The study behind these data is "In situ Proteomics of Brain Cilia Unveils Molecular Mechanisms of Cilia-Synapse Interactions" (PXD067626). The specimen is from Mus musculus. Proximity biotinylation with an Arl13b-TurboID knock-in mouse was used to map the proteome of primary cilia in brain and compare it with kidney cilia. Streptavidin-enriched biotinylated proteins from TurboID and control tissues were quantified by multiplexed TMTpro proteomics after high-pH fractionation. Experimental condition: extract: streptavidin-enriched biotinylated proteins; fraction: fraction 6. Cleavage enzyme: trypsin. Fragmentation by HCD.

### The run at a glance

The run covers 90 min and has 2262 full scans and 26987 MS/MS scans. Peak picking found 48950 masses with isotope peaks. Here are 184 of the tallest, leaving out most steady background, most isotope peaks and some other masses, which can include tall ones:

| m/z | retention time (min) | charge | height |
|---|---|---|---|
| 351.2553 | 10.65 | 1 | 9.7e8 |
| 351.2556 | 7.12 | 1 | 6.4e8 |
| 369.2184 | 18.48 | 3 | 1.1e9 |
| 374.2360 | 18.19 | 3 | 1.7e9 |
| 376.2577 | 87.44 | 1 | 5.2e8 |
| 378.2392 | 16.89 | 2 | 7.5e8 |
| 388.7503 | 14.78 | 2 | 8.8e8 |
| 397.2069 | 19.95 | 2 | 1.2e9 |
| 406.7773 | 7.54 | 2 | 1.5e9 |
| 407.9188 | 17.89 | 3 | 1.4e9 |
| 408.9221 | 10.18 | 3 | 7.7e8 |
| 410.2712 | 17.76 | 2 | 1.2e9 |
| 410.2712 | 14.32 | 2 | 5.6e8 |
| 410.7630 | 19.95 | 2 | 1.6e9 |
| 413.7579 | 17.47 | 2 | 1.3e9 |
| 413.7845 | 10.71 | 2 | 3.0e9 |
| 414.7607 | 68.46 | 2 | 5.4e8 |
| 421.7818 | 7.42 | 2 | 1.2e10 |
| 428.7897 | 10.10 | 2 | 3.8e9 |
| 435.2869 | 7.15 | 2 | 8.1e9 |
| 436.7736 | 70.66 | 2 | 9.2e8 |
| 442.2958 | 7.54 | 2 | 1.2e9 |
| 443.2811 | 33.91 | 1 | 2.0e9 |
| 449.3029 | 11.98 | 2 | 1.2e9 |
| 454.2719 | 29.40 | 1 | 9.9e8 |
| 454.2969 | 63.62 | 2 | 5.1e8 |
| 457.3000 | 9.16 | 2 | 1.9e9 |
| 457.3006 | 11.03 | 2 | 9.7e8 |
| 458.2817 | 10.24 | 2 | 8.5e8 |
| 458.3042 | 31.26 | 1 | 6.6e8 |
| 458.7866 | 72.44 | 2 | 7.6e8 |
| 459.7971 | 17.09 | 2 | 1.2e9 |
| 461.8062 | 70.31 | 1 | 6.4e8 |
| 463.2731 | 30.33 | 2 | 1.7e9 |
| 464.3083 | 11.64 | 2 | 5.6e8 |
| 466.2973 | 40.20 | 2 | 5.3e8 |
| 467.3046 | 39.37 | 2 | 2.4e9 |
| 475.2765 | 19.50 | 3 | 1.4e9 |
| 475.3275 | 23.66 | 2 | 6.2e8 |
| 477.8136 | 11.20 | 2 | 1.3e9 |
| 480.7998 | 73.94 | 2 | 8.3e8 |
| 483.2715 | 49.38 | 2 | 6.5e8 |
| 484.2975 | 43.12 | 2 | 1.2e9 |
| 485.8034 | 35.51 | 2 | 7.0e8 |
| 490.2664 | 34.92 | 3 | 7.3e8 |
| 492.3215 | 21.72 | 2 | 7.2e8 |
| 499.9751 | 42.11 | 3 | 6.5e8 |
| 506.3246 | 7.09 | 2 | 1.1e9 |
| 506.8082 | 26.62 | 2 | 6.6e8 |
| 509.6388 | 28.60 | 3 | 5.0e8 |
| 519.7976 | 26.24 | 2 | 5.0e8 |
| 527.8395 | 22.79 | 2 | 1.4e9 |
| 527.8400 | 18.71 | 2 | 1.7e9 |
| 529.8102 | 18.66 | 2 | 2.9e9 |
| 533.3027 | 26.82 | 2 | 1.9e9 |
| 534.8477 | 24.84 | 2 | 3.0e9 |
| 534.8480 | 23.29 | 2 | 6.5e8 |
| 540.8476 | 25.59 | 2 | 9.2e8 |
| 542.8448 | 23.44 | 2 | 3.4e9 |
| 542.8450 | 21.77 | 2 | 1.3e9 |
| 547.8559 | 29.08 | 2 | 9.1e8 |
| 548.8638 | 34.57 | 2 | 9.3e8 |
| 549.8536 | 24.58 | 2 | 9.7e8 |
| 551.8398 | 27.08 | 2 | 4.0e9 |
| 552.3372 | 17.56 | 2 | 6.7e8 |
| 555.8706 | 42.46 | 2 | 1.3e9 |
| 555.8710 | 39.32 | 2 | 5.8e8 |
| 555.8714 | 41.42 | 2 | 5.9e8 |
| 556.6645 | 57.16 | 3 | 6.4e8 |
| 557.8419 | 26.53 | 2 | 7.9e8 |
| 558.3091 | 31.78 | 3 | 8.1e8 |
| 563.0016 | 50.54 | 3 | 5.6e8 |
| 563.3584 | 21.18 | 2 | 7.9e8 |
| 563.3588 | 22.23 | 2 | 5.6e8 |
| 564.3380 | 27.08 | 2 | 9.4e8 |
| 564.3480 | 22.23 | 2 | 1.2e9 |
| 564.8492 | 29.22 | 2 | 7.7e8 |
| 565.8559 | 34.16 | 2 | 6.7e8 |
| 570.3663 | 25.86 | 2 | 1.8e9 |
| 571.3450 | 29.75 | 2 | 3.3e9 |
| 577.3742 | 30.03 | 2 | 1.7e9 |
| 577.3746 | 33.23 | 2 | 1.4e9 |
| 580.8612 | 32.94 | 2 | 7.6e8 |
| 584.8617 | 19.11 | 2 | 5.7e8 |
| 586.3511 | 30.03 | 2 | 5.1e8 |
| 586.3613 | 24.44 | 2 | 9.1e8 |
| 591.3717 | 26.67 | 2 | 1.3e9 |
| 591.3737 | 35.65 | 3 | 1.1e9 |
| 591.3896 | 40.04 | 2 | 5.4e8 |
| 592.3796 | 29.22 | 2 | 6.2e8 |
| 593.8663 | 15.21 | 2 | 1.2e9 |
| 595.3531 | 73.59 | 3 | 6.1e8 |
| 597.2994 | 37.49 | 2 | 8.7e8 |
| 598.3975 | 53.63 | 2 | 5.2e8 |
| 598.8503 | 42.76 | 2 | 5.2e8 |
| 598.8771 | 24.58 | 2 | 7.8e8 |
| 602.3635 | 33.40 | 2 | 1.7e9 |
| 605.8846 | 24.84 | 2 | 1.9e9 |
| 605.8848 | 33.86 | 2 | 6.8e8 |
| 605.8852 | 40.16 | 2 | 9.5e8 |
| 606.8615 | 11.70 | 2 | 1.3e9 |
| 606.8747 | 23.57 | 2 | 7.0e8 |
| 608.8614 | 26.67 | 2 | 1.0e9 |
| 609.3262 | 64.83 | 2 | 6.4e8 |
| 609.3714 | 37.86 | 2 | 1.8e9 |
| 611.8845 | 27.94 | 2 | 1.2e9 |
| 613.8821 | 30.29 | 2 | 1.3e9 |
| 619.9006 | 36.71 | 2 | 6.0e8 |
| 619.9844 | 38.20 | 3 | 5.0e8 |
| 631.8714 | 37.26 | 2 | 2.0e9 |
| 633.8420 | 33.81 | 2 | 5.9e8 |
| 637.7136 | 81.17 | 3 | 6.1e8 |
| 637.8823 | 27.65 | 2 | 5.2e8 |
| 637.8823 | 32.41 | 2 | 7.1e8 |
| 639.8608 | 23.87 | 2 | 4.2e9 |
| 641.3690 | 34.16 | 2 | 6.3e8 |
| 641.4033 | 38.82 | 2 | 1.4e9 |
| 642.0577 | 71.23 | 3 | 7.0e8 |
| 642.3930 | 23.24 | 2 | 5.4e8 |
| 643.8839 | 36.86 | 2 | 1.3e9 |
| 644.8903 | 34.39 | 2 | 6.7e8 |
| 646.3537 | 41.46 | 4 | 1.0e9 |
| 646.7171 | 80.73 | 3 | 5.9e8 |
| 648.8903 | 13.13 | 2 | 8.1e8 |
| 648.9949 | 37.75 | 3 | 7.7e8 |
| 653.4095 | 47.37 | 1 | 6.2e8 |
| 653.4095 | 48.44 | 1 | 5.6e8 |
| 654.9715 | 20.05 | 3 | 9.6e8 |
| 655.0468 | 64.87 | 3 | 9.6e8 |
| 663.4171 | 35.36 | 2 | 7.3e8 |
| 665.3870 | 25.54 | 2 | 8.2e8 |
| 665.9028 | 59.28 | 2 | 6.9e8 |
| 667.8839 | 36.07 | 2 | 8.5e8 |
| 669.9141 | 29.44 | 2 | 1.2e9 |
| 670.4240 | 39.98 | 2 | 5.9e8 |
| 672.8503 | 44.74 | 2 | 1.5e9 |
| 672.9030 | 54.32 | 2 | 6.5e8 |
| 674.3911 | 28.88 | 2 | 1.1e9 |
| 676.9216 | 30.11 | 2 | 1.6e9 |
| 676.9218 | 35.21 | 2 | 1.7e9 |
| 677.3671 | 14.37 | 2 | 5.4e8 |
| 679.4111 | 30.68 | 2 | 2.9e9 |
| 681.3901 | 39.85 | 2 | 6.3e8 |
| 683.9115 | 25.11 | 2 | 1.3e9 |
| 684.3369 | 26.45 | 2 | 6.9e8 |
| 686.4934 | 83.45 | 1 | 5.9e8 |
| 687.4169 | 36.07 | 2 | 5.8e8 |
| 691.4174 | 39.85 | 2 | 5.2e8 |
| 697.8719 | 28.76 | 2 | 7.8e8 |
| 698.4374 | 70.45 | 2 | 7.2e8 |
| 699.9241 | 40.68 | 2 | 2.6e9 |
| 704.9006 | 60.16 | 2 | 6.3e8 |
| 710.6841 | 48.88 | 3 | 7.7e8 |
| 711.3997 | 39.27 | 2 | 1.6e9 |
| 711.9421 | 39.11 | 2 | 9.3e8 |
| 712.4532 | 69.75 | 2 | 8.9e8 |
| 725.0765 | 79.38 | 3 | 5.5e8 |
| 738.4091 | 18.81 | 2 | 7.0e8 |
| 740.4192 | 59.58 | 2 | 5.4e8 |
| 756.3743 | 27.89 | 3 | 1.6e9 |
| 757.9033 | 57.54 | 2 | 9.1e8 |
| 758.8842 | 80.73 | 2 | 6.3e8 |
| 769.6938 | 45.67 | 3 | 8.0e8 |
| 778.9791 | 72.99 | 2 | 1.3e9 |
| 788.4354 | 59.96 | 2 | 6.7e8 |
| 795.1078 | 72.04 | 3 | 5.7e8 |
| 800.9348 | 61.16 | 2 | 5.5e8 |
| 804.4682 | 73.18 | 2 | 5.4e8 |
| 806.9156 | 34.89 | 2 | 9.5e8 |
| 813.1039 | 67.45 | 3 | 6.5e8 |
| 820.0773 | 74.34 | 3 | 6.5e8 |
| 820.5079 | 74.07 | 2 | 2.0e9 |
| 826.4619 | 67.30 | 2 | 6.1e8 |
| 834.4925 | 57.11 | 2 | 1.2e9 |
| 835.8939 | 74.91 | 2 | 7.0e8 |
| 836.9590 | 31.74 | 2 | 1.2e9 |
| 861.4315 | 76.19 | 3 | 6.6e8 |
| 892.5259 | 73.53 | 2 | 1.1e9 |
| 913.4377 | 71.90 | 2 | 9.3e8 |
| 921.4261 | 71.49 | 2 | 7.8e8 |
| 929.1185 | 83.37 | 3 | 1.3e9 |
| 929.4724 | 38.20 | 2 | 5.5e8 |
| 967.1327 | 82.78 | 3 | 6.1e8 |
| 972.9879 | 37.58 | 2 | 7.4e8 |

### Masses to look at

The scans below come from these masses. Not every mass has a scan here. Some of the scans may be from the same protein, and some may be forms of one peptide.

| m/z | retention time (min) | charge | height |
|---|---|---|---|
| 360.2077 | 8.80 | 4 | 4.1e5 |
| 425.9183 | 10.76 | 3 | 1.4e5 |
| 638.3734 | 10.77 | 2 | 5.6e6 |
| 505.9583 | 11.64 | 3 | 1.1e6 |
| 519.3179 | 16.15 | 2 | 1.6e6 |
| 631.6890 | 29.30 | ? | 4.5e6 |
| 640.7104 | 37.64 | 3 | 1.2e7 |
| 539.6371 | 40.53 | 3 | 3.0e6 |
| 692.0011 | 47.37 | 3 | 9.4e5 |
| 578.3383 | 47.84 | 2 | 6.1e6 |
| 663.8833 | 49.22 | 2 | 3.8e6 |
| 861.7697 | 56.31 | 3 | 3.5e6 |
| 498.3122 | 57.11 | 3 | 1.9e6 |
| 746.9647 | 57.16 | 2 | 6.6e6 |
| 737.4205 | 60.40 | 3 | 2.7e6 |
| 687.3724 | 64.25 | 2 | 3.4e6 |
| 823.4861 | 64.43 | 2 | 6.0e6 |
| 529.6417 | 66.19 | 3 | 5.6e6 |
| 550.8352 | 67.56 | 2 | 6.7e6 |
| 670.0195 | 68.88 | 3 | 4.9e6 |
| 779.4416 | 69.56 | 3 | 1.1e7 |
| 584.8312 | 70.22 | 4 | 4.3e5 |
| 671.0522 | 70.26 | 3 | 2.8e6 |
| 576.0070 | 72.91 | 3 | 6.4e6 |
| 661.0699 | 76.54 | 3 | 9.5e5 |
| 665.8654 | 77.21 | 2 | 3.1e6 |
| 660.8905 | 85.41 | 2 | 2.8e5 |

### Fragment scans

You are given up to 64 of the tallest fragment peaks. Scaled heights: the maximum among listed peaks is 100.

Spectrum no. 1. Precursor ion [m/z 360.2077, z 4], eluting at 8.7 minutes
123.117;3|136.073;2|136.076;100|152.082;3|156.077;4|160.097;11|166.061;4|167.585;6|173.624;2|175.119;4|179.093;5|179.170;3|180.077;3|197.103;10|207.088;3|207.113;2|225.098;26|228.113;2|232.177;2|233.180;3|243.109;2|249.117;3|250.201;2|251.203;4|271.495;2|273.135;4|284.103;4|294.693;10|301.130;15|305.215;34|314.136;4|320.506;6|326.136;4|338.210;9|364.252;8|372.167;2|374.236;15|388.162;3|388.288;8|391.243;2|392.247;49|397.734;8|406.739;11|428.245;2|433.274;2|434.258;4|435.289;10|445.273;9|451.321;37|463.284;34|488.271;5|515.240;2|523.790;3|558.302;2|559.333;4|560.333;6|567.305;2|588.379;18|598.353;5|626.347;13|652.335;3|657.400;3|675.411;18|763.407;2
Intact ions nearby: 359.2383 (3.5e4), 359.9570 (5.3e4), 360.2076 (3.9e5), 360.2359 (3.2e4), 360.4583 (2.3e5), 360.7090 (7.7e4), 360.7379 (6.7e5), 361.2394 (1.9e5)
Peak annotations: 451.321 = y1 | 588.379 = y2 | 294.693 = y2^2 | 675.411 = y3 | 338.210 = y3^2 | 406.739 = y4^2 | 271.495 = y4^3 | 488.271 = y5^2 | 523.790 = y6^2 | 392.247 = b1 | 463.284 = b2 | 626.347 = b3 | 763.407 = b4 | 657.400 = y3-H2O | 397.734 = y4-H2O^2 | 445.273 = b2-H2O | 364.252 = a1 | 435.289 = a2 | 598.353 = a3 | 197.103 = int(HS-CO) | 207.088 = int(HS-H2O) | 225.098 = int(HS) | 273.135 = int(YH-CO) | 301.130 = int(YH) | 372.167 = int(AYH) | 388.162 = int(YHS) | 136.076 = imm. Y | 305.215 = cleaved tag
ID: (+304.21)-SAYHSHK(+304.21) [0.99]
From: E3 ubiquitin-protein ligase UBR4 (Ubr4, A2AN08)

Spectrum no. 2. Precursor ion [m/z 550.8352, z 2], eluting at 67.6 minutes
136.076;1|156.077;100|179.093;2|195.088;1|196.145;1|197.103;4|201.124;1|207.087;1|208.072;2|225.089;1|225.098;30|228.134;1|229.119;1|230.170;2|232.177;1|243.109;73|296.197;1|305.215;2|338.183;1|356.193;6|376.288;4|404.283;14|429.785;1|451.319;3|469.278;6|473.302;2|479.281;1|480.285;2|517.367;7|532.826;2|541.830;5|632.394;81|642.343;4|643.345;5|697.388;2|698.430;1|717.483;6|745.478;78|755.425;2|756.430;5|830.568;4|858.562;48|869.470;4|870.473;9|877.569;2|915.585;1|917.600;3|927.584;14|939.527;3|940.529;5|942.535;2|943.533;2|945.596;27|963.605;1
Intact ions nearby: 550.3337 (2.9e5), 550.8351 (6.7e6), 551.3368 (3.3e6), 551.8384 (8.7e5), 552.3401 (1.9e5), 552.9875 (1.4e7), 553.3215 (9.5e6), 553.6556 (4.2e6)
Peak annotations: 156.077 = y1 | 243.109 = y2 | 356.193 = y3 | 469.278 = y4 | 697.388 = y6 | 404.283 = b1 | 517.367 = b2 | 632.394 = b3 | 745.478 = b4 | 858.562 = b5 | 945.596 = b6 | 225.098 = y2-H2O | 338.183 = y3-H2O | 927.584 = b6-H2O | 376.288 = a1 | 717.483 = a4 | 830.568 = a5 | 917.600 = a6 | 541.830 = prec-H2O^2 | 201.124 = int(IS) | 229.119 = int(LD) | 305.215 = cleaved tag
ID: (+304.21)-VLDIISH [0.99]
From: Large ribosomal subunit protein mL37 (Mrpl37, Q921S7)

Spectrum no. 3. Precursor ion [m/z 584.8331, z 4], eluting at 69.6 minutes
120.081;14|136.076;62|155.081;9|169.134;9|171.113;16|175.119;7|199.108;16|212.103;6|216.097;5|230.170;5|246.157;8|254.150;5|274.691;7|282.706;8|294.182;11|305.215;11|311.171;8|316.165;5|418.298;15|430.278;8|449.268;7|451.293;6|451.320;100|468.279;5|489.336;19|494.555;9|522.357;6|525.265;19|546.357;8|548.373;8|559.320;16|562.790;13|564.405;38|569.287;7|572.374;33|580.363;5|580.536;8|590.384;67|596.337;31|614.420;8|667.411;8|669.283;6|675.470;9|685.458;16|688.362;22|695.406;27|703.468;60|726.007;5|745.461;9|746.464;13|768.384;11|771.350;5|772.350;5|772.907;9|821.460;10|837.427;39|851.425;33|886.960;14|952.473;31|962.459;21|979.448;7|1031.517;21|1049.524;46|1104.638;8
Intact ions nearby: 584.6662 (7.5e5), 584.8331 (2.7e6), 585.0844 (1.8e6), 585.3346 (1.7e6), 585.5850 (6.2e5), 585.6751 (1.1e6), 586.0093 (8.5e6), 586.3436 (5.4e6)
Peak annotations: 451.320 = y1 | 564.405 = y2 | 282.706 = y2^2 | 821.460 = y12^2 | 449.268 = b2 | 596.337 = b3 | 695.406 = b4 | 1104.638 = b8 | 772.907 = b12^2 | 837.427 = b13^2 | 886.960 = b14^2 | 667.411 = a4 | 311.171 = int(VPN) | 120.081 = imm. F | 305.215 = cleaved tag
ID: (+304.21)-SGFVPNVVHSSEEVIK(+304.21) [0.99]
From: Ras-related protein Rab-39B (Rab39b, Q8BHC1)

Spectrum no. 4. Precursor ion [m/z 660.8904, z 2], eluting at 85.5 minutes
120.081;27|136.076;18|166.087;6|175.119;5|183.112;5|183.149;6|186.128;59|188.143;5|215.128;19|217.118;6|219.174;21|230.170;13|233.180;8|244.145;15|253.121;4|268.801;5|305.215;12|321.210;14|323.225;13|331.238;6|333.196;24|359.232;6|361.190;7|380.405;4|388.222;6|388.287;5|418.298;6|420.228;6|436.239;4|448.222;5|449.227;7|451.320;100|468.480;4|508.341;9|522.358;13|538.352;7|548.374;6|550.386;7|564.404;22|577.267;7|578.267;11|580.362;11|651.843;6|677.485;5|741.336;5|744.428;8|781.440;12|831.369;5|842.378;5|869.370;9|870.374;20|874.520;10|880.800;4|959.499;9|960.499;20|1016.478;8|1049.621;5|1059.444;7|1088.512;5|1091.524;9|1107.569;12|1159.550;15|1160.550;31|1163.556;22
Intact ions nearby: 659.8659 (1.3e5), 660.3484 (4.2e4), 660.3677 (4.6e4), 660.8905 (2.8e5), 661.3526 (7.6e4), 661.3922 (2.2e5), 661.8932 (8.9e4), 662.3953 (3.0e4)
Peak annotations: none made
ID: not identified

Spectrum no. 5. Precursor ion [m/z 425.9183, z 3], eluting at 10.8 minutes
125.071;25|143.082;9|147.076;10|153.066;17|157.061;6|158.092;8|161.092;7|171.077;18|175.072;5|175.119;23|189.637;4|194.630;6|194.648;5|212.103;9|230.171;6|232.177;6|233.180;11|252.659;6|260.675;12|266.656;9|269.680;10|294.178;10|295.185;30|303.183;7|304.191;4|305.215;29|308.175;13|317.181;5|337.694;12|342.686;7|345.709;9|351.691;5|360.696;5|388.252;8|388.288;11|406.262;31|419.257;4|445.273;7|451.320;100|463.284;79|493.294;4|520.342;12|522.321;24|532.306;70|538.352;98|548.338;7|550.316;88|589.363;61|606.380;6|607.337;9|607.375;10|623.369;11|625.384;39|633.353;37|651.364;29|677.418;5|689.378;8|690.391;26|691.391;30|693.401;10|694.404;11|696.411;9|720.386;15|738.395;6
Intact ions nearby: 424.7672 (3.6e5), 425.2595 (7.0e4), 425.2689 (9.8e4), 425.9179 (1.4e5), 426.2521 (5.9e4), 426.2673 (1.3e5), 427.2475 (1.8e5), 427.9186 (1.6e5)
Peak annotations: 451.320 = y1 | 538.352 = y2 | 269.680 = y2^2 | 625.384 = y3 | 406.262 = b1 | 463.284 = b2 | 550.316 = b3 | 651.364 = b4 | 738.395 = b5 | 520.342 = y2-H2O | 260.675 = y2-H2O^2 | 607.375 = y3-H2O | 304.191 = y3-H2O^2 | 445.273 = b2-H2O | 532.306 = b3-H2O | 633.353 = b4-H2O | 720.386 = b5-H2O | 522.321 = a3 | 623.369 = a4 | 147.076 = int(SS-CO) | 157.061 = int(SS-H2O) | 175.072 = int(SS) | 305.215 = cleaved tag
ID: (+304.21)-TGSTSSK(+304.21) [0.98]
From: E3 ubiquitin-protein ligase UBR4 (Ubr4, A2AN08) (or a close relative)

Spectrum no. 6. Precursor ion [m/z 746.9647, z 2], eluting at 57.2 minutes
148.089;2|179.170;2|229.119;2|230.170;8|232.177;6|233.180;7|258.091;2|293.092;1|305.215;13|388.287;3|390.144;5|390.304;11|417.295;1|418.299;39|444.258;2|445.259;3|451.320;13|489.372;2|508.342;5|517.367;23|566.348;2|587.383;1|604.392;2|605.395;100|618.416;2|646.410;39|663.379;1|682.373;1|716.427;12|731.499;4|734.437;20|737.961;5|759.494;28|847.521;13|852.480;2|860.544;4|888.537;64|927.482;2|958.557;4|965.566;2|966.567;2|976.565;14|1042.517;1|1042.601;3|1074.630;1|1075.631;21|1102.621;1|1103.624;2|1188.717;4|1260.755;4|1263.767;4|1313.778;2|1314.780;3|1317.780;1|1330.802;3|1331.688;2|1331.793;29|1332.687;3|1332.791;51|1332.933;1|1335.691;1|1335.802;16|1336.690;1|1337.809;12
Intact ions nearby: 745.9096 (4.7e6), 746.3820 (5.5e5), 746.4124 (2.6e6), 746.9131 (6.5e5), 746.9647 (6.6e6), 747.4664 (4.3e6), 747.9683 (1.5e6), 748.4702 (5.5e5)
Peak annotations: 451.320 = y1 | 508.342 = y2 | 605.395 = y3 | 734.437 = y4 | 847.521 = y5 | 976.565 = y6 | 1075.631 = y7 | 418.299 = b1 | 517.367 = b2 | 646.410 = b3 | 759.494 = b4 | 888.537 = b5 | 587.383 = y3-H2O | 716.427 = y4-H2O | 958.557 = y6-H2O | 390.304 = a1 | 489.372 = a2 | 618.416 = a3 | 731.499 = a4 | 860.544 = a5 | 737.961 = prec-H2O^2 | 229.119 = int(VE) | 305.215 = cleaved tag
ID: (+304.21)-LVEIEPGK(+304.21) [0.99]
From: Ras-related protein Rab-39B (Rab39b, Q8BHC1)

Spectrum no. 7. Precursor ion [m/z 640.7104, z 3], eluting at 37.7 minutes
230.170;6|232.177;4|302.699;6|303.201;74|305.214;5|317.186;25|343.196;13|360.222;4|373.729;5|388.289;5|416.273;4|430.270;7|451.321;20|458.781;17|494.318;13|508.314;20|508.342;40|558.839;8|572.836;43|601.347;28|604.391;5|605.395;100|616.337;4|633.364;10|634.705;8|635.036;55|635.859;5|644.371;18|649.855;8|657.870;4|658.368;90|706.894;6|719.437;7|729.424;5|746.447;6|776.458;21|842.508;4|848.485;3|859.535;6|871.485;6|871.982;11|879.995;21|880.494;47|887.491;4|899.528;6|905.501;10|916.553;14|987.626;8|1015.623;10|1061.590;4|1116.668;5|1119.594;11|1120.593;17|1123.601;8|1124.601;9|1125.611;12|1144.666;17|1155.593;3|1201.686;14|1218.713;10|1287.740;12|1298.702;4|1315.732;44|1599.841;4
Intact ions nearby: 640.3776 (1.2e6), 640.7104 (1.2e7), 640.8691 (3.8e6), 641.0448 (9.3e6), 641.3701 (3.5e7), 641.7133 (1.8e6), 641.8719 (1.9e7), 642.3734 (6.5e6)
Peak annotations: 451.321 = y1 | 508.342 = y2 | 605.395 = y3 | 303.201 = y3^2 | 719.437 = y4 | 360.222 = y4^2 | 776.458 = y5 | 905.501 = y6 | 1061.590 = y8 | 633.364 = b3 | 317.186 = b3^2 | 746.447 = b4 | 373.729 = b4^2 | 859.535 = b5 | 430.270 = b5^2 | 916.553 = b6 | 458.781 = b6^2 | 1015.623 = b7 | 508.314 = b7^2 | 1144.666 = b8 | 572.836 = b8^2 | 1201.686 = b9 | 601.347 = b9^2 | 1315.732 = b10 | 658.368 = b10^2 | 706.894 = b11^2 | 887.491 = y6-H2O | 616.337 = b3-NH3 | 729.424 = b4-NH3 | 842.508 = b5-NH3 | 899.528 = b6-NH3 | 1298.702 = b10-NH3 | 649.855 = b10-NH3^2 | 987.626 = a7 | 1116.668 = a8 | 1287.740 = a10 | 634.705 = prec-H2O^3 | 635.036 = prec-NH3^3 | 305.214 = cleaved tag
ID: (+304.21)-RGDIIGVEGNPGK(+304.21) [0.99]
From: Lysine--tRNA ligase (Kars1, Q99MN1)

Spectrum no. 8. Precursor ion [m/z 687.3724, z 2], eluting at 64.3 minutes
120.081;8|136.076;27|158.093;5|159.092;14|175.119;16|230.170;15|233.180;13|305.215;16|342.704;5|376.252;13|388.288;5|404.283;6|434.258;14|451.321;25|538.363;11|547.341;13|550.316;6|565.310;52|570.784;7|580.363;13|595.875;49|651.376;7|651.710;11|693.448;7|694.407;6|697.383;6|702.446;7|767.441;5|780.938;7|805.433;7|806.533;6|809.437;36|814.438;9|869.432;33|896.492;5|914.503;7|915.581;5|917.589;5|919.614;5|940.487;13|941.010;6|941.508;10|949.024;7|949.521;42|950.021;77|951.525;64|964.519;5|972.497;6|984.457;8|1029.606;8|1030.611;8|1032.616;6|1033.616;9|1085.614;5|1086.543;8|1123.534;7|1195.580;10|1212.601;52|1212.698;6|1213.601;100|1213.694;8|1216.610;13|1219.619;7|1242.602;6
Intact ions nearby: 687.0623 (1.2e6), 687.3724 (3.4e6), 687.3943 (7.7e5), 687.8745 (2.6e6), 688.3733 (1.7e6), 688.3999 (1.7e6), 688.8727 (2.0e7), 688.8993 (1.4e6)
Peak annotations: 175.119 = y1 | 565.310 = y4 | 940.487 = y7 | 434.258 = b1 | 547.341 = b2 | 694.407 = b3 | 809.437 = b4 | 972.497 = b5 | 1086.543 = b6 | 158.093 = y1-NH3 | 120.081 = imm. F | 136.076 = imm. Y | 305.215 = cleaved tag
ID: (+304.21)-ELFDYNLR [0.99]
From: E3 ubiquitin-protein ligase UBR4 (Ubr4, A2AN08)

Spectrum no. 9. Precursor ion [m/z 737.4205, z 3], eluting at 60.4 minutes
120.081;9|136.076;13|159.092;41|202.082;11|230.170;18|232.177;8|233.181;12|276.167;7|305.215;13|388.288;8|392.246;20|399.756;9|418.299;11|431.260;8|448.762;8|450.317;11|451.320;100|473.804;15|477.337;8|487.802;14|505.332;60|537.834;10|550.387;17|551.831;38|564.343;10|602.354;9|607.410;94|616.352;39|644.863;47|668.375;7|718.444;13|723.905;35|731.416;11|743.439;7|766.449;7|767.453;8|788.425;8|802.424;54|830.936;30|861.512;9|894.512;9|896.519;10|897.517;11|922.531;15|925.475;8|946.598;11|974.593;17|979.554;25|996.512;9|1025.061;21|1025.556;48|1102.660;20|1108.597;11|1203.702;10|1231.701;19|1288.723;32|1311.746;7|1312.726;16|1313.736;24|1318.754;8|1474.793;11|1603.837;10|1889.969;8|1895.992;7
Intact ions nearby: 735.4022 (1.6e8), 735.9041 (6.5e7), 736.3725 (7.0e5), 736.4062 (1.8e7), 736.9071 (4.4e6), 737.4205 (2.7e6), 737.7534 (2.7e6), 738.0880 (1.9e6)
Peak annotations: 451.320 = y1 | 550.387 = y2 | 607.410 = y3 | 922.531 = y5 | 979.554 = y6 | 1108.597 = y7 | 861.512 = b5 | 431.260 = b5^2 | 974.593 = b6 | 487.802 = b6^2 | 1102.660 = b7 | 551.831 = b7^2 | 1231.701 = b8 | 616.352 = b8^2 | 1288.723 = b9 | 644.863 = b9^2 | 1474.793 = b10 | 1603.837 = b11 | 802.424 = b11^2 | 830.936 = b12^2 | 718.444 = y4-H2O | 743.439 = b4-NH3 | 946.598 = a6 | 1203.702 = a8 | 731.416 = prec-H2O^3 | 159.092 = imm. W | 305.215 = cleaved tag
ID: (+304.21)-RGEITIQEGWEGVK(+304.21) [0.99]
From: Ras-related protein Rab-39B (Rab39b, Q8BHC1)

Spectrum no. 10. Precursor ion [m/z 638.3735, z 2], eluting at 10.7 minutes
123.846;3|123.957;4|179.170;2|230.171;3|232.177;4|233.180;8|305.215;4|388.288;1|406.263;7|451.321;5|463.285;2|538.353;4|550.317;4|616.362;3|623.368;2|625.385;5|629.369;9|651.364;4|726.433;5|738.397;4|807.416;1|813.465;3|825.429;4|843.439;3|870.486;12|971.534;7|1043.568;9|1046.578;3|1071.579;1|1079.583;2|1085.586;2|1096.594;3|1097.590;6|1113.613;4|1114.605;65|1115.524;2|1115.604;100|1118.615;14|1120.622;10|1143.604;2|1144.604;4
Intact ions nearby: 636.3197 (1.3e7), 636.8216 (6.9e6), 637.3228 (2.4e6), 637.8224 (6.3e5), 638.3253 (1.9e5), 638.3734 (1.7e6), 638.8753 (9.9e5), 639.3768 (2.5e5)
Same neutral mass as scan 5, in a different charge state and at about the same time. Shared peaks include that scan's b1, b2, b3, b4, b5, y1, y2 and y3.
Peak annotations: 451.321 = y1 | 538.353 = y2 | 625.385 = y3 | 726.433 = y4 | 813.465 = y5 | 870.486 = y6 | 406.263 = b1 | 463.285 = b2 | 550.317 = b3 | 651.364 = b4 | 738.397 = b5 | 825.429 = b6 | 807.416 = b6-H2O | 623.368 = a4 | 629.369 = prec-H2O^2 | 305.215 = cleaved tag
ID: (+304.21)-TGSTSSK(+304.21) [0.99]
From: E3 ubiquitin-protein ligase UBR4 (Ubr4, A2AN08) (or a close relative)

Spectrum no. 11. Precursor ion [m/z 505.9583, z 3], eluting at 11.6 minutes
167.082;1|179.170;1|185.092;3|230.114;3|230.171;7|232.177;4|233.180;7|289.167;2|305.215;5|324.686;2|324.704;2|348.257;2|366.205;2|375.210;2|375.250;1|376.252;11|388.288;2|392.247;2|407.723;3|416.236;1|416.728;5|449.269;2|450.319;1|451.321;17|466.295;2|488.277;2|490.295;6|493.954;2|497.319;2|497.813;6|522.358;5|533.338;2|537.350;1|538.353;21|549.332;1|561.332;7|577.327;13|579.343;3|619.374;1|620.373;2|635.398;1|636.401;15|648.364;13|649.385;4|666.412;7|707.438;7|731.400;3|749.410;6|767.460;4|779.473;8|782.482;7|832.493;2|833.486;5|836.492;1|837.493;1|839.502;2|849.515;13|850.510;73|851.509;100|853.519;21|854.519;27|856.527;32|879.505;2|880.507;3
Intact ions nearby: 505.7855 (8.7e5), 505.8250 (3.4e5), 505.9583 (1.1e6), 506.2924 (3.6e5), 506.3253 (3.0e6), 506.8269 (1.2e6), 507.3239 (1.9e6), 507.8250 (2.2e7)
Peak annotations: 451.321 = y1 | 538.353 = y2 | 666.412 = y3 | 767.460 = y4 | 392.247 = b1 | 449.269 = b2 | 577.327 = b3 | 648.364 = b4 | 749.410 = b5 | 649.385 = y3-NH3 | 324.704 = y3-H2O^2 | 731.400 = b5-H2O | 549.332 = a3 | 620.373 = a4 | 305.215 = cleaved tag
ID: (+304.21)-SGQATTQSK(+304.21) [0.99]
From: E3 ubiquitin-protein ligase UBR4 (Ubr4, A2AN08)

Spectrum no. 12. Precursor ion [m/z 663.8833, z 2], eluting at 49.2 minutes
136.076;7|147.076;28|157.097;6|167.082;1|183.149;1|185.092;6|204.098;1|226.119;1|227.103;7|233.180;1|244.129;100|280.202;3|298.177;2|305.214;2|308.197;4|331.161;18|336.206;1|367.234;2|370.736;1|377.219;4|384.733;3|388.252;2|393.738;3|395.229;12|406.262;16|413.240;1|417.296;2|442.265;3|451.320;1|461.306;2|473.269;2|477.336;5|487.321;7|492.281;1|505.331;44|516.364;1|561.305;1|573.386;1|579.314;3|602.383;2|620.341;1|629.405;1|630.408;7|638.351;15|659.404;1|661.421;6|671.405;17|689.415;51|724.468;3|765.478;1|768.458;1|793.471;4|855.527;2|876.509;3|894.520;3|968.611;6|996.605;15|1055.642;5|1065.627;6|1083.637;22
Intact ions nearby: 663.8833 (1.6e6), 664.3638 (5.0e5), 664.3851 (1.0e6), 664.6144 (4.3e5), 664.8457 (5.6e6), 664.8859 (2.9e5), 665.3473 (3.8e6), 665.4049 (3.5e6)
Peak annotations: 147.076 = y1 | 244.129 = y2 | 331.161 = y3 | 638.351 = y6 | 406.262 = b1 | 505.331 = b2 | 602.383 = b3 | 689.415 = b4 | 996.605 = b7 | 1083.637 = b8 | 226.119 = y2-H2O | 227.103 = y2-NH3 | 620.341 = y6-H2O | 487.321 = b2-H2O | 671.405 = b4-H2O | 768.458 = b5-H2O | 1065.627 = b8-H2O | 477.336 = a2 | 661.421 = a4 | 968.611 = a7 | 1055.642 = a8 | 157.097 = int(PS-CO) | 167.082 = int(PS-H2O) | 185.092 = int(PS) | 298.177 = int(PIS) | 308.197 = int(PPI) | 395.229 = int(SPPI) | 492.281 = int(PSPPI) | 579.314 = int(PSPPIS) | 305.214 = cleaved tag
ID: (+304.21)-TVPSPPISPQ [0.99]
From: E3 ubiquitin-protein ligase UBR4 (Ubr4, A2AN08)

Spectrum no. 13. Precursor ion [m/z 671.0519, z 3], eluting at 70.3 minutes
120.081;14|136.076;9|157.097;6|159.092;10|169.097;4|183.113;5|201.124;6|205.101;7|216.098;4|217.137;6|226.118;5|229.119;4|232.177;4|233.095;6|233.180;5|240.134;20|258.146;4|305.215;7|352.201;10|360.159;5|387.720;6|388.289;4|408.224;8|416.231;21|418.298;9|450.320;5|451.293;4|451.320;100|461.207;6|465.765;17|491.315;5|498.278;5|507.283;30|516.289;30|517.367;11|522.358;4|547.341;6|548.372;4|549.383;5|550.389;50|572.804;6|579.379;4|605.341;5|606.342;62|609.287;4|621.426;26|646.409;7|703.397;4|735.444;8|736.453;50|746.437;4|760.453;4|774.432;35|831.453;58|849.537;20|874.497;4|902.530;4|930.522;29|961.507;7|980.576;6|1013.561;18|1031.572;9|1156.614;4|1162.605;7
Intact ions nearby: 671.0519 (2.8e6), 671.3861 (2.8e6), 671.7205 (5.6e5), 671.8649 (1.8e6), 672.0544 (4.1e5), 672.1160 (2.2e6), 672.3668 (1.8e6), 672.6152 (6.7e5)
Peak annotations: 451.320 = y1 | 550.389 = y2 | 621.426 = y3 | 736.453 = y4 | 849.537 = y5 | 980.576 = y6 | 491.315 = b2 | 606.342 = b3 | 703.397 = b4 | 774.432 = b5 | 831.453 = b6 | 930.522 = b7 | 1031.572 = b8 | 1162.605 = b9 | 1013.561 = b8-H2O | 746.437 = a5 | 902.530 = a7 | 157.097 = int(GV) | 169.097 = int(PA) | 183.113 = int(VT-H2O) | 201.124 = int(VT) | 205.101 = int(TM-CO) | 226.118 = int(PAG) | 229.119 = int(ID) | 233.095 = int(TM) | 240.134 = int(GVT-H2O) | 258.146 = int(GVT) | 360.159 = int(MID) | 461.207 = int(TMID) | 305.215 = cleaved tag
ID: (+304.21)-SVDPAGVTMIDAVK(+304.21) [0.99]
From: E3 ubiquitin-protein ligase UBR4 (Ubr4, A2AN08)

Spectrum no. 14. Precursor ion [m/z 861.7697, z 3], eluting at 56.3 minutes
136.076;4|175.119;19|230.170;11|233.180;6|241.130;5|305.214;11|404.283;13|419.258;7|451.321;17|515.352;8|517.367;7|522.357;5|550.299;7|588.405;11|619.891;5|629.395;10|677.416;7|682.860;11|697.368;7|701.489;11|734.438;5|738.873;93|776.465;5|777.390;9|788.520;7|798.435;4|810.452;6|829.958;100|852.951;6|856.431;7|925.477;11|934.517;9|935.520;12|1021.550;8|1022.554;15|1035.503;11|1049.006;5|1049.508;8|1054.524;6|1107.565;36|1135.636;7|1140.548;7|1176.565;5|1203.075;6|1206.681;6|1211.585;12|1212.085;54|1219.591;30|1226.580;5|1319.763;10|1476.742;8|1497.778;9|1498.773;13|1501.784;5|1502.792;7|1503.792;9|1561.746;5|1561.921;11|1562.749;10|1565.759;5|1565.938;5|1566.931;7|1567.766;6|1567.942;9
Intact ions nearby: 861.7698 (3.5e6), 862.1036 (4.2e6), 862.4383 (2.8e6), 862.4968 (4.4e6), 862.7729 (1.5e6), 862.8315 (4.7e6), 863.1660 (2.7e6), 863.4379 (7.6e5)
Peak annotations: 175.119 = y1 | 1035.503 = y8 | 1219.591 = y10 | 1476.742 = y12 | 738.873 = y12^2 | 515.352 = b2 | 629.395 = b3 | 776.465 = b4 | 1107.565 = b7 | 682.860 = b9^2 | 1049.006 = b15^2 | 136.076 = imm. Y | 305.214 = cleaved tag | 1049.508 = b15^2+i
ID: (+304.21)-PINFSEDTRPSPC(+57.02)YQLAQR [0.90]
From: Large ribosomal subunit protein mL38 (Mrpl38, Q8K2M0)

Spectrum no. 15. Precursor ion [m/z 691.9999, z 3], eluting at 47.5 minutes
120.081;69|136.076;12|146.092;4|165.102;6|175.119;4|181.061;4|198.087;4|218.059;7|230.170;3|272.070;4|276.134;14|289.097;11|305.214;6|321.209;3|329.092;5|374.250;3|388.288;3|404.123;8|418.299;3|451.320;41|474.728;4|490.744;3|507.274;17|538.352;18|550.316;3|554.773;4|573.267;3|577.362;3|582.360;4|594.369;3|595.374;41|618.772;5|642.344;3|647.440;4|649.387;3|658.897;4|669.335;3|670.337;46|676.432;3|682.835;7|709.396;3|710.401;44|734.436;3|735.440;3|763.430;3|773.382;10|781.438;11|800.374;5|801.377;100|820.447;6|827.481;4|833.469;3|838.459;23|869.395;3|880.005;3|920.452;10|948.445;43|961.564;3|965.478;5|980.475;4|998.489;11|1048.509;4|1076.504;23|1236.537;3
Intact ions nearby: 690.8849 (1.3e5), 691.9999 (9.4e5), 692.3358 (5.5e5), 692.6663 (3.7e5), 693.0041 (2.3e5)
Peak annotations: 451.320 = y1 | 538.352 = y2 | 595.374 = y3 | 710.401 = y4 | 781.438 = y5 | 838.459 = y6 | 998.489 = y7 | 507.274 = b2 | 670.337 = b3 | 801.377 = b4 | 948.445 = b5 | 1076.504 = b6 | 1236.537 = b7 | 577.362 = y3-H2O | 763.430 = y5-H2O | 820.447 = y6-H2O | 980.475 = y7-H2O | 490.744 = y7-H2O^2 | 554.773 = y8-H2O^2 | 642.344 = a3 | 773.382 = a4 | 920.452 = a5 | 1048.509 = a6 | 218.059 = int(C(+57.02)G) | 276.134 = int(FQ) | 289.097 = int(QC(+57.02)) | 404.123 = int(C(+57.02)GAD) | 120.081 = imm. F | 136.076 = imm. Y | 305.214 = cleaved tag
ID: (+304.21)-SDYMFQC(+57.02)GADGSK(+304.21) [0.99]
From: Glutathione synthetase (Gss, P51855)

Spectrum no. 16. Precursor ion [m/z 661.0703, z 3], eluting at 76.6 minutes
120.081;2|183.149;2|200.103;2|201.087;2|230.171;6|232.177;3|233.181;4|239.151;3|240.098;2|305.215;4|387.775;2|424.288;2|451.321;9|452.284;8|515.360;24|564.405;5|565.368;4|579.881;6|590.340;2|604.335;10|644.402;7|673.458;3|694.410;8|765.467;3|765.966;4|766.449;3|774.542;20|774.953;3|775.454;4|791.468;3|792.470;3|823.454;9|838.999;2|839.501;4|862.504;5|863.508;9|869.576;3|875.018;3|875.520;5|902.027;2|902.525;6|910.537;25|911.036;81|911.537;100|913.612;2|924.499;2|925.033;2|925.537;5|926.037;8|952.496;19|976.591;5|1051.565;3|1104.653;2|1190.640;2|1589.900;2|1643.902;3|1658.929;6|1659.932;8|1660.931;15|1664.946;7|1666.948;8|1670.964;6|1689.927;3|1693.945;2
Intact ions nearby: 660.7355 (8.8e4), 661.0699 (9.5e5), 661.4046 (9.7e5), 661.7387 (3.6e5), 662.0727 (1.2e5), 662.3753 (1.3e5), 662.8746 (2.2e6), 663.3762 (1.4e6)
Peak annotations: 451.321 = y1 | 564.405 = y2 | 774.542 = y4 | 387.775 = y4^2 | 515.360 = y6^2 | 579.881 = y7^2 | 644.402 = y8^2 | 765.467 = y10^2 | 452.284 = b1 | 565.368 = b2 | 694.410 = b3 | 823.454 = b4 | 952.496 = b5 | 1051.565 = b6 | 604.335 = b7^2 | 913.612 = y5-NH3 | 1190.640 = b7-NH3 | 424.288 = a1 | 924.499 = a5 | 120.081 = imm. F | 305.215 = cleaved tag | 765.966 = y10^2+i
ID: (+304.21)-FLEEEVRPLLK(+304.21) [0.99]
From: Adenylosuccinate lyase (Adsl, P54822)

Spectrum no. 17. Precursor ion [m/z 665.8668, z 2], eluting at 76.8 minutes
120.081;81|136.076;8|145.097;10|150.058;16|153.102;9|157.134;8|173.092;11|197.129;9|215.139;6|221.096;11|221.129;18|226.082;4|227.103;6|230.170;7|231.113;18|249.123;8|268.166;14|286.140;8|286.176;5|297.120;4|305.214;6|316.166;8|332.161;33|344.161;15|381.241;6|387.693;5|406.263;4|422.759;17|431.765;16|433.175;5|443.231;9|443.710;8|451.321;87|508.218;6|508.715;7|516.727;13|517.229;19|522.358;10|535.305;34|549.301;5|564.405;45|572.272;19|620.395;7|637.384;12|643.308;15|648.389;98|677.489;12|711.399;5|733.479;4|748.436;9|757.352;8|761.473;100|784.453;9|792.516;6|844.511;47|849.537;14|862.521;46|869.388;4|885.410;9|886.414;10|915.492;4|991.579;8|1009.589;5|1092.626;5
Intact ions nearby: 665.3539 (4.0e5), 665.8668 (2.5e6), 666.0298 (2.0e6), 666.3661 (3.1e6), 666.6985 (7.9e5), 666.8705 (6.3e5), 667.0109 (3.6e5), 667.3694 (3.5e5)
Peak annotations: 150.058 = y1 | 221.096 = y2 | 406.263 = b1 | 535.305 = b2 | 648.389 = b3 | 761.473 = b4 | 862.521 = b5 | 1009.589 = b6 | 844.511 = b5-H2O | 991.579 = b6-H2O | 1092.626 = b7-H2O | 620.395 = a3 | 733.479 = a4 | 145.097 = int(TA-CO) | 173.092 = int(TA) | 197.129 = int(IT-H2O) | 215.139 = int(IT) | 221.129 = int(TF-CO) | 231.113 = int(TF-H2O) | 249.123 = int(TF) | 120.081 = imm. F | 305.214 = cleaved tag
ID: (+304.21)-TEIITFTAM [0.99]
From: E3 ubiquitin-protein ligase UBR4 (Ubr4, A2AN08)

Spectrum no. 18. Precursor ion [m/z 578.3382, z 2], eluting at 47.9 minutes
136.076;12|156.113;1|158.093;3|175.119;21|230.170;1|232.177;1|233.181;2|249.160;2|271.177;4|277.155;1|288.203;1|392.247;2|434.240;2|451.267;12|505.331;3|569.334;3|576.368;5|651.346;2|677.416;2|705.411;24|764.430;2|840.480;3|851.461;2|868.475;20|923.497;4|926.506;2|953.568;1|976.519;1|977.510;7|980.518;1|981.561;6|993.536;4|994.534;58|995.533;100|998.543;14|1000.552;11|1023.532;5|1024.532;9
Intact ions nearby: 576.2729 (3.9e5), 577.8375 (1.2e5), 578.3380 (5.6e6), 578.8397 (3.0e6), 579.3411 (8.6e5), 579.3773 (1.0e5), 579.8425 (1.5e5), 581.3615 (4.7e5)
Peak annotations: 175.119 = y1 | 288.203 = y2 | 451.267 = y3 | 651.346 = y5 | 764.430 = y6 | 392.247 = b1 | 505.331 = b2 | 576.368 = b3 | 705.411 = b4 | 868.475 = b5 | 981.561 = b6 | 158.093 = y1-NH3 | 271.177 = y2-NH3 | 434.240 = y3-NH3 | 677.416 = a4 | 840.480 = a5 | 953.568 = a6 | 569.334 = prec-H2O^2 | 136.076 = imm. Y
ID: (+304.21)-SLAEYIR [0.99]
From: E3 ubiquitin-protein ligase UBR4 (Ubr4, A2AN08)

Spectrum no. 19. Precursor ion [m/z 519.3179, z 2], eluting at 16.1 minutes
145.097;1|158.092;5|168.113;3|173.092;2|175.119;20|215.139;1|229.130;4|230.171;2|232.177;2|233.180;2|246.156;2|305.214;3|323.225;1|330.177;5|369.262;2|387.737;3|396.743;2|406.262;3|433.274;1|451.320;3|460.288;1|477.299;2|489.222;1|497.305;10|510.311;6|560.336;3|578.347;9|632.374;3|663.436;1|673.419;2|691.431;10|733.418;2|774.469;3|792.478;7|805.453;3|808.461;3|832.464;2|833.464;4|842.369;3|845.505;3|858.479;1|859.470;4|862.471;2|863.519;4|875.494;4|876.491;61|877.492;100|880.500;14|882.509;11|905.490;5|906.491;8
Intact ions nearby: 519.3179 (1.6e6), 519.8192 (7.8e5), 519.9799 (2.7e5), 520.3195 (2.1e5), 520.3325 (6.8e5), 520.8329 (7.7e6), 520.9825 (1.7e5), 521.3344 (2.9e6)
Peak annotations: 175.119 = y1 | 246.156 = y2 | 460.288 = y4 | 632.374 = y6 | 406.262 = b1 | 477.299 = b2 | 578.347 = b3 | 691.431 = b4 | 792.478 = b5 | 863.519 = b6 | 158.092 = y1-NH3 | 229.130 = y2-NH3 | 330.177 = y3-NH3 | 560.336 = b3-H2O | 673.419 = b4-H2O | 774.469 = b5-H2O | 845.505 = b6-H2O | 663.436 = a4 | 510.311 = prec-H2O^2 | 305.214 = cleaved tag
ID: (+304.21)-TATITAR [0.99]
From: E3 ubiquitin-protein ligase UBR4 (Ubr4, A2AN08)

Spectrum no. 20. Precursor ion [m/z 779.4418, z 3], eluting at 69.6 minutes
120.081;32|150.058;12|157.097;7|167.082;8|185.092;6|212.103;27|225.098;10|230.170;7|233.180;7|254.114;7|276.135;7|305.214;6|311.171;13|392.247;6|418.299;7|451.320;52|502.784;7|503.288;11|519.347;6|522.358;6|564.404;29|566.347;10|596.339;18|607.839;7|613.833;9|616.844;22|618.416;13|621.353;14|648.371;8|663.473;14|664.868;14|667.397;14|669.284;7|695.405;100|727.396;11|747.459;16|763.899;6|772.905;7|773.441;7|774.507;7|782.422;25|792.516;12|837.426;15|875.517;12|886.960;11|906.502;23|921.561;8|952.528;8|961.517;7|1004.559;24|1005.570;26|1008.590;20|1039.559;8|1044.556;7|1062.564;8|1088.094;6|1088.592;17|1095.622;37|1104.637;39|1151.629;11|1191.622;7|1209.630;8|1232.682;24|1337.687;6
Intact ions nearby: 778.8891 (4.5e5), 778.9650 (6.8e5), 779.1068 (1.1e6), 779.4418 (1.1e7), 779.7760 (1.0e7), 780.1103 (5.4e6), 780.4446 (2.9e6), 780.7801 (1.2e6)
The same neutral mass as scan 3, at another charge and at about the same time. Shared peaks include that scan's b3, b4, b8, b12^2, b13^2, b14^2, y1 and y2.
Peak annotations: 451.320 = y1 | 564.404 = y2 | 663.473 = y3 | 792.516 = y4 | 921.561 = y5 | 1008.590 = y6 | 1095.622 = y7 | 1232.682 = y8 | 616.844 = y8^2 | 392.247 = b1 | 596.339 = b3 | 695.405 = b4 | 906.502 = b6 | 1005.570 = b7 | 1104.637 = b8 | 621.353 = b9^2 | 664.868 = b10^2 | 772.905 = b12^2 | 837.426 = b13^2 | 886.960 = b14^2 | 774.507 = y4-H2O | 607.839 = y8-H2O^2 | 763.899 = b12-H2O^2 | 773.441 = prec-H2O^3 | 212.103 = int(PN) | 225.098 = int(HS) | 311.171 = int(VPN) | 120.081 = imm. F | 305.214 = cleaved tag
ID: (+304.21)-SGFVPNVVHSSEEVIK(+304.21) [0.99]
From: Ras-related protein Rab-39B (Rab39b, Q8BHC1)

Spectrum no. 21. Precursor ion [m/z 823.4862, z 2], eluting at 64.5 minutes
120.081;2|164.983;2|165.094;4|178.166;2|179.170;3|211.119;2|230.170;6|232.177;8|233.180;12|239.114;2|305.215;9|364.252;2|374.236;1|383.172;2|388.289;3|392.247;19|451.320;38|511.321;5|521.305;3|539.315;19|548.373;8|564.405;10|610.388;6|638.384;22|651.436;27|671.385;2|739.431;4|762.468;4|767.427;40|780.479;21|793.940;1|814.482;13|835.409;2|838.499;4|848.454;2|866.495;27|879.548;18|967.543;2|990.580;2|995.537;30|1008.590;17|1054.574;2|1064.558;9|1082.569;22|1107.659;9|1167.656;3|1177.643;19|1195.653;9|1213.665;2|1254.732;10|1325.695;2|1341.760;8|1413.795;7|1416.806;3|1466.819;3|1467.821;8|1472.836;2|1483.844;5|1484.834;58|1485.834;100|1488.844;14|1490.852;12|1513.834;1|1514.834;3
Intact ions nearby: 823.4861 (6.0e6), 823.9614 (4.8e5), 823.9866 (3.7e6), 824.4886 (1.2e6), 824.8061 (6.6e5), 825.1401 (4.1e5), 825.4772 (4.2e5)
Peak annotations: 451.320 = y1 | 564.405 = y2 | 651.436 = y3 | 780.479 = y4 | 879.548 = y5 | 1008.590 = y6 | 1107.659 = y7 | 1254.732 = y8 | 392.247 = b1 | 539.315 = b2 | 638.384 = b3 | 767.427 = b4 | 866.495 = b5 | 995.537 = b6 | 1082.569 = b7 | 1195.653 = b8 | 762.468 = y4-H2O | 990.580 = y6-H2O | 521.305 = b2-H2O | 1064.558 = b7-H2O | 1177.643 = b8-H2O | 364.252 = a1 | 511.321 = a2 | 610.388 = a3 | 739.431 = a4 | 838.499 = a5 | 967.543 = a6 | 1054.574 = a7 | 1167.656 = a8 | 814.482 = prec-H2O^2 | 120.081 = imm. F | 305.215 = cleaved tag
ID: (+304.21)-SFVEVESIK(+304.21) [0.99]
From: E3 ubiquitin-protein ligase UBR4 (Ubr4, A2AN08)

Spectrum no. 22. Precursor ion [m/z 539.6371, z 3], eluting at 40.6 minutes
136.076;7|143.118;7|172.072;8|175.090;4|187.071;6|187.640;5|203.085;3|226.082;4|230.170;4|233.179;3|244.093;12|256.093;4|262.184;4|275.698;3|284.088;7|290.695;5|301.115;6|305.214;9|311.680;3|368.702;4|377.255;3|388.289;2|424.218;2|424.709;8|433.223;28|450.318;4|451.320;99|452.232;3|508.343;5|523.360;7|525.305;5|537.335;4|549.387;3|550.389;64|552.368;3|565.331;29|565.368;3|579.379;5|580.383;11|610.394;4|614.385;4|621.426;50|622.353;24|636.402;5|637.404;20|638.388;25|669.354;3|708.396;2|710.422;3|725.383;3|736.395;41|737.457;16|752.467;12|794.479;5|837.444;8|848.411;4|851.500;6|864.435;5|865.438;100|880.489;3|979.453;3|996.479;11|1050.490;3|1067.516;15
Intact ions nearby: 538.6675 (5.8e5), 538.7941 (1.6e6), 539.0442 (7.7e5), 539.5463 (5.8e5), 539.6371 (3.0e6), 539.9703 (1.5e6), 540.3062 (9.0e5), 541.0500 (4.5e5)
Peak annotations: 451.320 = y1 | 550.389 = y2 | 275.698 = y2^2 | 621.426 = y3 | 752.467 = y4 | 565.331 = b2 | 622.353 = b3 | 736.395 = b4 | 865.438 = b5 | 996.479 = b6 | 1067.516 = b7 | 848.411 = b5-NH3 | 979.453 = b6-NH3 | 1050.490 = b7-NH3 | 537.335 = a2 | 708.396 = a4 | 837.444 = a5 | 172.072 = int(GN) | 175.090 = int(MA-CO) | 203.085 = int(MA) | 226.082 = int(NE-H2O) | 244.093 = int(NE) | 301.115 = int(GNE) | 136.076 = imm. Y | 305.214 = cleaved tag
ID: (+304.21)-PYGNEMAVK(+304.21) [0.99]
From: Adenylosuccinate lyase (Adsl, P54822)

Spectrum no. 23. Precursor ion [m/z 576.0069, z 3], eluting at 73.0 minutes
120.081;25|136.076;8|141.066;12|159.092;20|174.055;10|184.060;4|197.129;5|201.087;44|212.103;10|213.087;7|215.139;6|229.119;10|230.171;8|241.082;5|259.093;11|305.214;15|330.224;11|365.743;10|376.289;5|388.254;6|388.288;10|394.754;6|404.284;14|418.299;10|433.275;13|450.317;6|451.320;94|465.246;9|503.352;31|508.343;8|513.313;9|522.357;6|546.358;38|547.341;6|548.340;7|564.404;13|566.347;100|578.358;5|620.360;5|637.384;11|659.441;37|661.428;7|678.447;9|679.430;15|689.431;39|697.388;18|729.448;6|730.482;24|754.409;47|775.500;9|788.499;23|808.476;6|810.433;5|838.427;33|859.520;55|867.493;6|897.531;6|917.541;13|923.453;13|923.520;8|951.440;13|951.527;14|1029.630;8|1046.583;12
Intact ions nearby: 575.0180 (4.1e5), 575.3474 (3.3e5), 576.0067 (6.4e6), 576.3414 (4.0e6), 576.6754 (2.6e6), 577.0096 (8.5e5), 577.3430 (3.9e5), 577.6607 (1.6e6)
Peak annotations: 451.320 = y1 | 566.347 = y2 | 697.388 = y3 | 754.409 = y4 | 867.493 = y5 | 433.275 = b1 | 546.358 = b2 | 659.441 = b3 | 730.482 = b4 | 859.520 = b5 | 1029.630 = b7 | 548.340 = y2-H2O | 201.087 = int(AE) | 305.214 = cleaved tag
ID: (+304.21)-QLIAELGMDK(+304.21) [0.99]
From: E3 ubiquitin-protein ligase UBR4 (Ubr4, A2AN08)

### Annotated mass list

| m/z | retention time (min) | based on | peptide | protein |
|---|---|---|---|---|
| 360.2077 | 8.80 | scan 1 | (+304.21)-SAYHSHK(+304.21) | Ubr4 |
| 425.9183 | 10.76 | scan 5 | (+304.21)-TGSTSSK(+304.21) | Ubr4 (or a close relative) |
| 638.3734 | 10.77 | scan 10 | (+304.21)-TGSTSSK(+304.21) | Ubr4 (or a close relative) |
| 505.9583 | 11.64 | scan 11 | (+304.21)-SGQATTQSK(+304.21) | Ubr4 |
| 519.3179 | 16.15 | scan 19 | (+304.21)-TATITAR | Ubr4 |
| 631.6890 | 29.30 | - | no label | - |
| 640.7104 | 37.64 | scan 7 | (+304.21)-RGDIIGVEGNPGK(+304.21) | Kars1 |
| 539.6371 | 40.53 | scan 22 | (+304.21)-PYGNEMAVK(+304.21) | Adsl |
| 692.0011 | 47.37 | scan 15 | (+304.21)-SDYMFQC(+57.02)GADGSK(+304.21) | Gss |
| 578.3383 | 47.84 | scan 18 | (+304.21)-SLAEYIR | Ubr4 |
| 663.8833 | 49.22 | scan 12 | (+304.21)-TVPSPPISPQ | Ubr4 |
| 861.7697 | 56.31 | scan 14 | (+304.21)-PINFSEDTRPSPC(+57.02)YQLAQR | Mrpl38 |
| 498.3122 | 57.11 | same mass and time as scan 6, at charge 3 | (+304.21)-LVEIEPGK(+304.21) | Rab39b |
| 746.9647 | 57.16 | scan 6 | (+304.21)-LVEIEPGK(+304.21) | Rab39b |
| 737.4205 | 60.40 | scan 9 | (+304.21)-RGEITIQEGWEGVK(+304.21) | Rab39b |
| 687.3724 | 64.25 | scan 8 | (+304.21)-ELFDYNLR | Ubr4 |
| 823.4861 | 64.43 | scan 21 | (+304.21)-SFVEVESIK(+304.21) | Ubr4 |
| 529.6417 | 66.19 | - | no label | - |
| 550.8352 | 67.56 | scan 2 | (+304.21)-VLDIISH | Mrpl37 |
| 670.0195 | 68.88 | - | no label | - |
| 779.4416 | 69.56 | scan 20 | (+304.21)-SGFVPNVVHSSEEVIK(+304.21) | Rab39b |
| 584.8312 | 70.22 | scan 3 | (+304.21)-SGFVPNVVHSSEEVIK(+304.21) | Rab39b |
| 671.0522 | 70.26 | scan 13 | (+304.21)-SVDPAGVTMIDAVK(+304.21) | Ubr4 |
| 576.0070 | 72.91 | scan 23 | (+304.21)-QLIAELGMDK(+304.21) | Ubr4 |
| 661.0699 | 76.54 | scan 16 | (+304.21)-FLEEEVRPLLK(+304.21) | Adsl |
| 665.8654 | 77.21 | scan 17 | (+304.21)-TEIITFTAM | Ubr4 |
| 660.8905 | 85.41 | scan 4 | no label | - |

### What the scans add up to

- Scans 1, 5, 8, 10, 11, 12, 13, 17, 18, 19, 21 and 23: 11 peptides of E3 ubiquitin-protein ligase UBR4 (Ubr4, A2AN08). These scans cover residues 146-154, 205-214, 360-366, 2272-2278, 2406-2419, 2535-2541, 3024-3033, 3353-3361, 3905-3912, 4244-4252 and 5119-5125 of its 5180 residues. 1 of the peptides could also come from a close relative.
- Scans 3, 6, 9 and 20: 3 peptides of Ras-related protein Rab-39B (Rab39b, Q8BHC1). These scans cover residues 49-56 and 177-206 of its 213 residues.
- Scans 16 and 22: 2 peptides of Adenylosuccinate lyase (Adsl, P54822). These scans cover residues 460-479 of its 484 residues.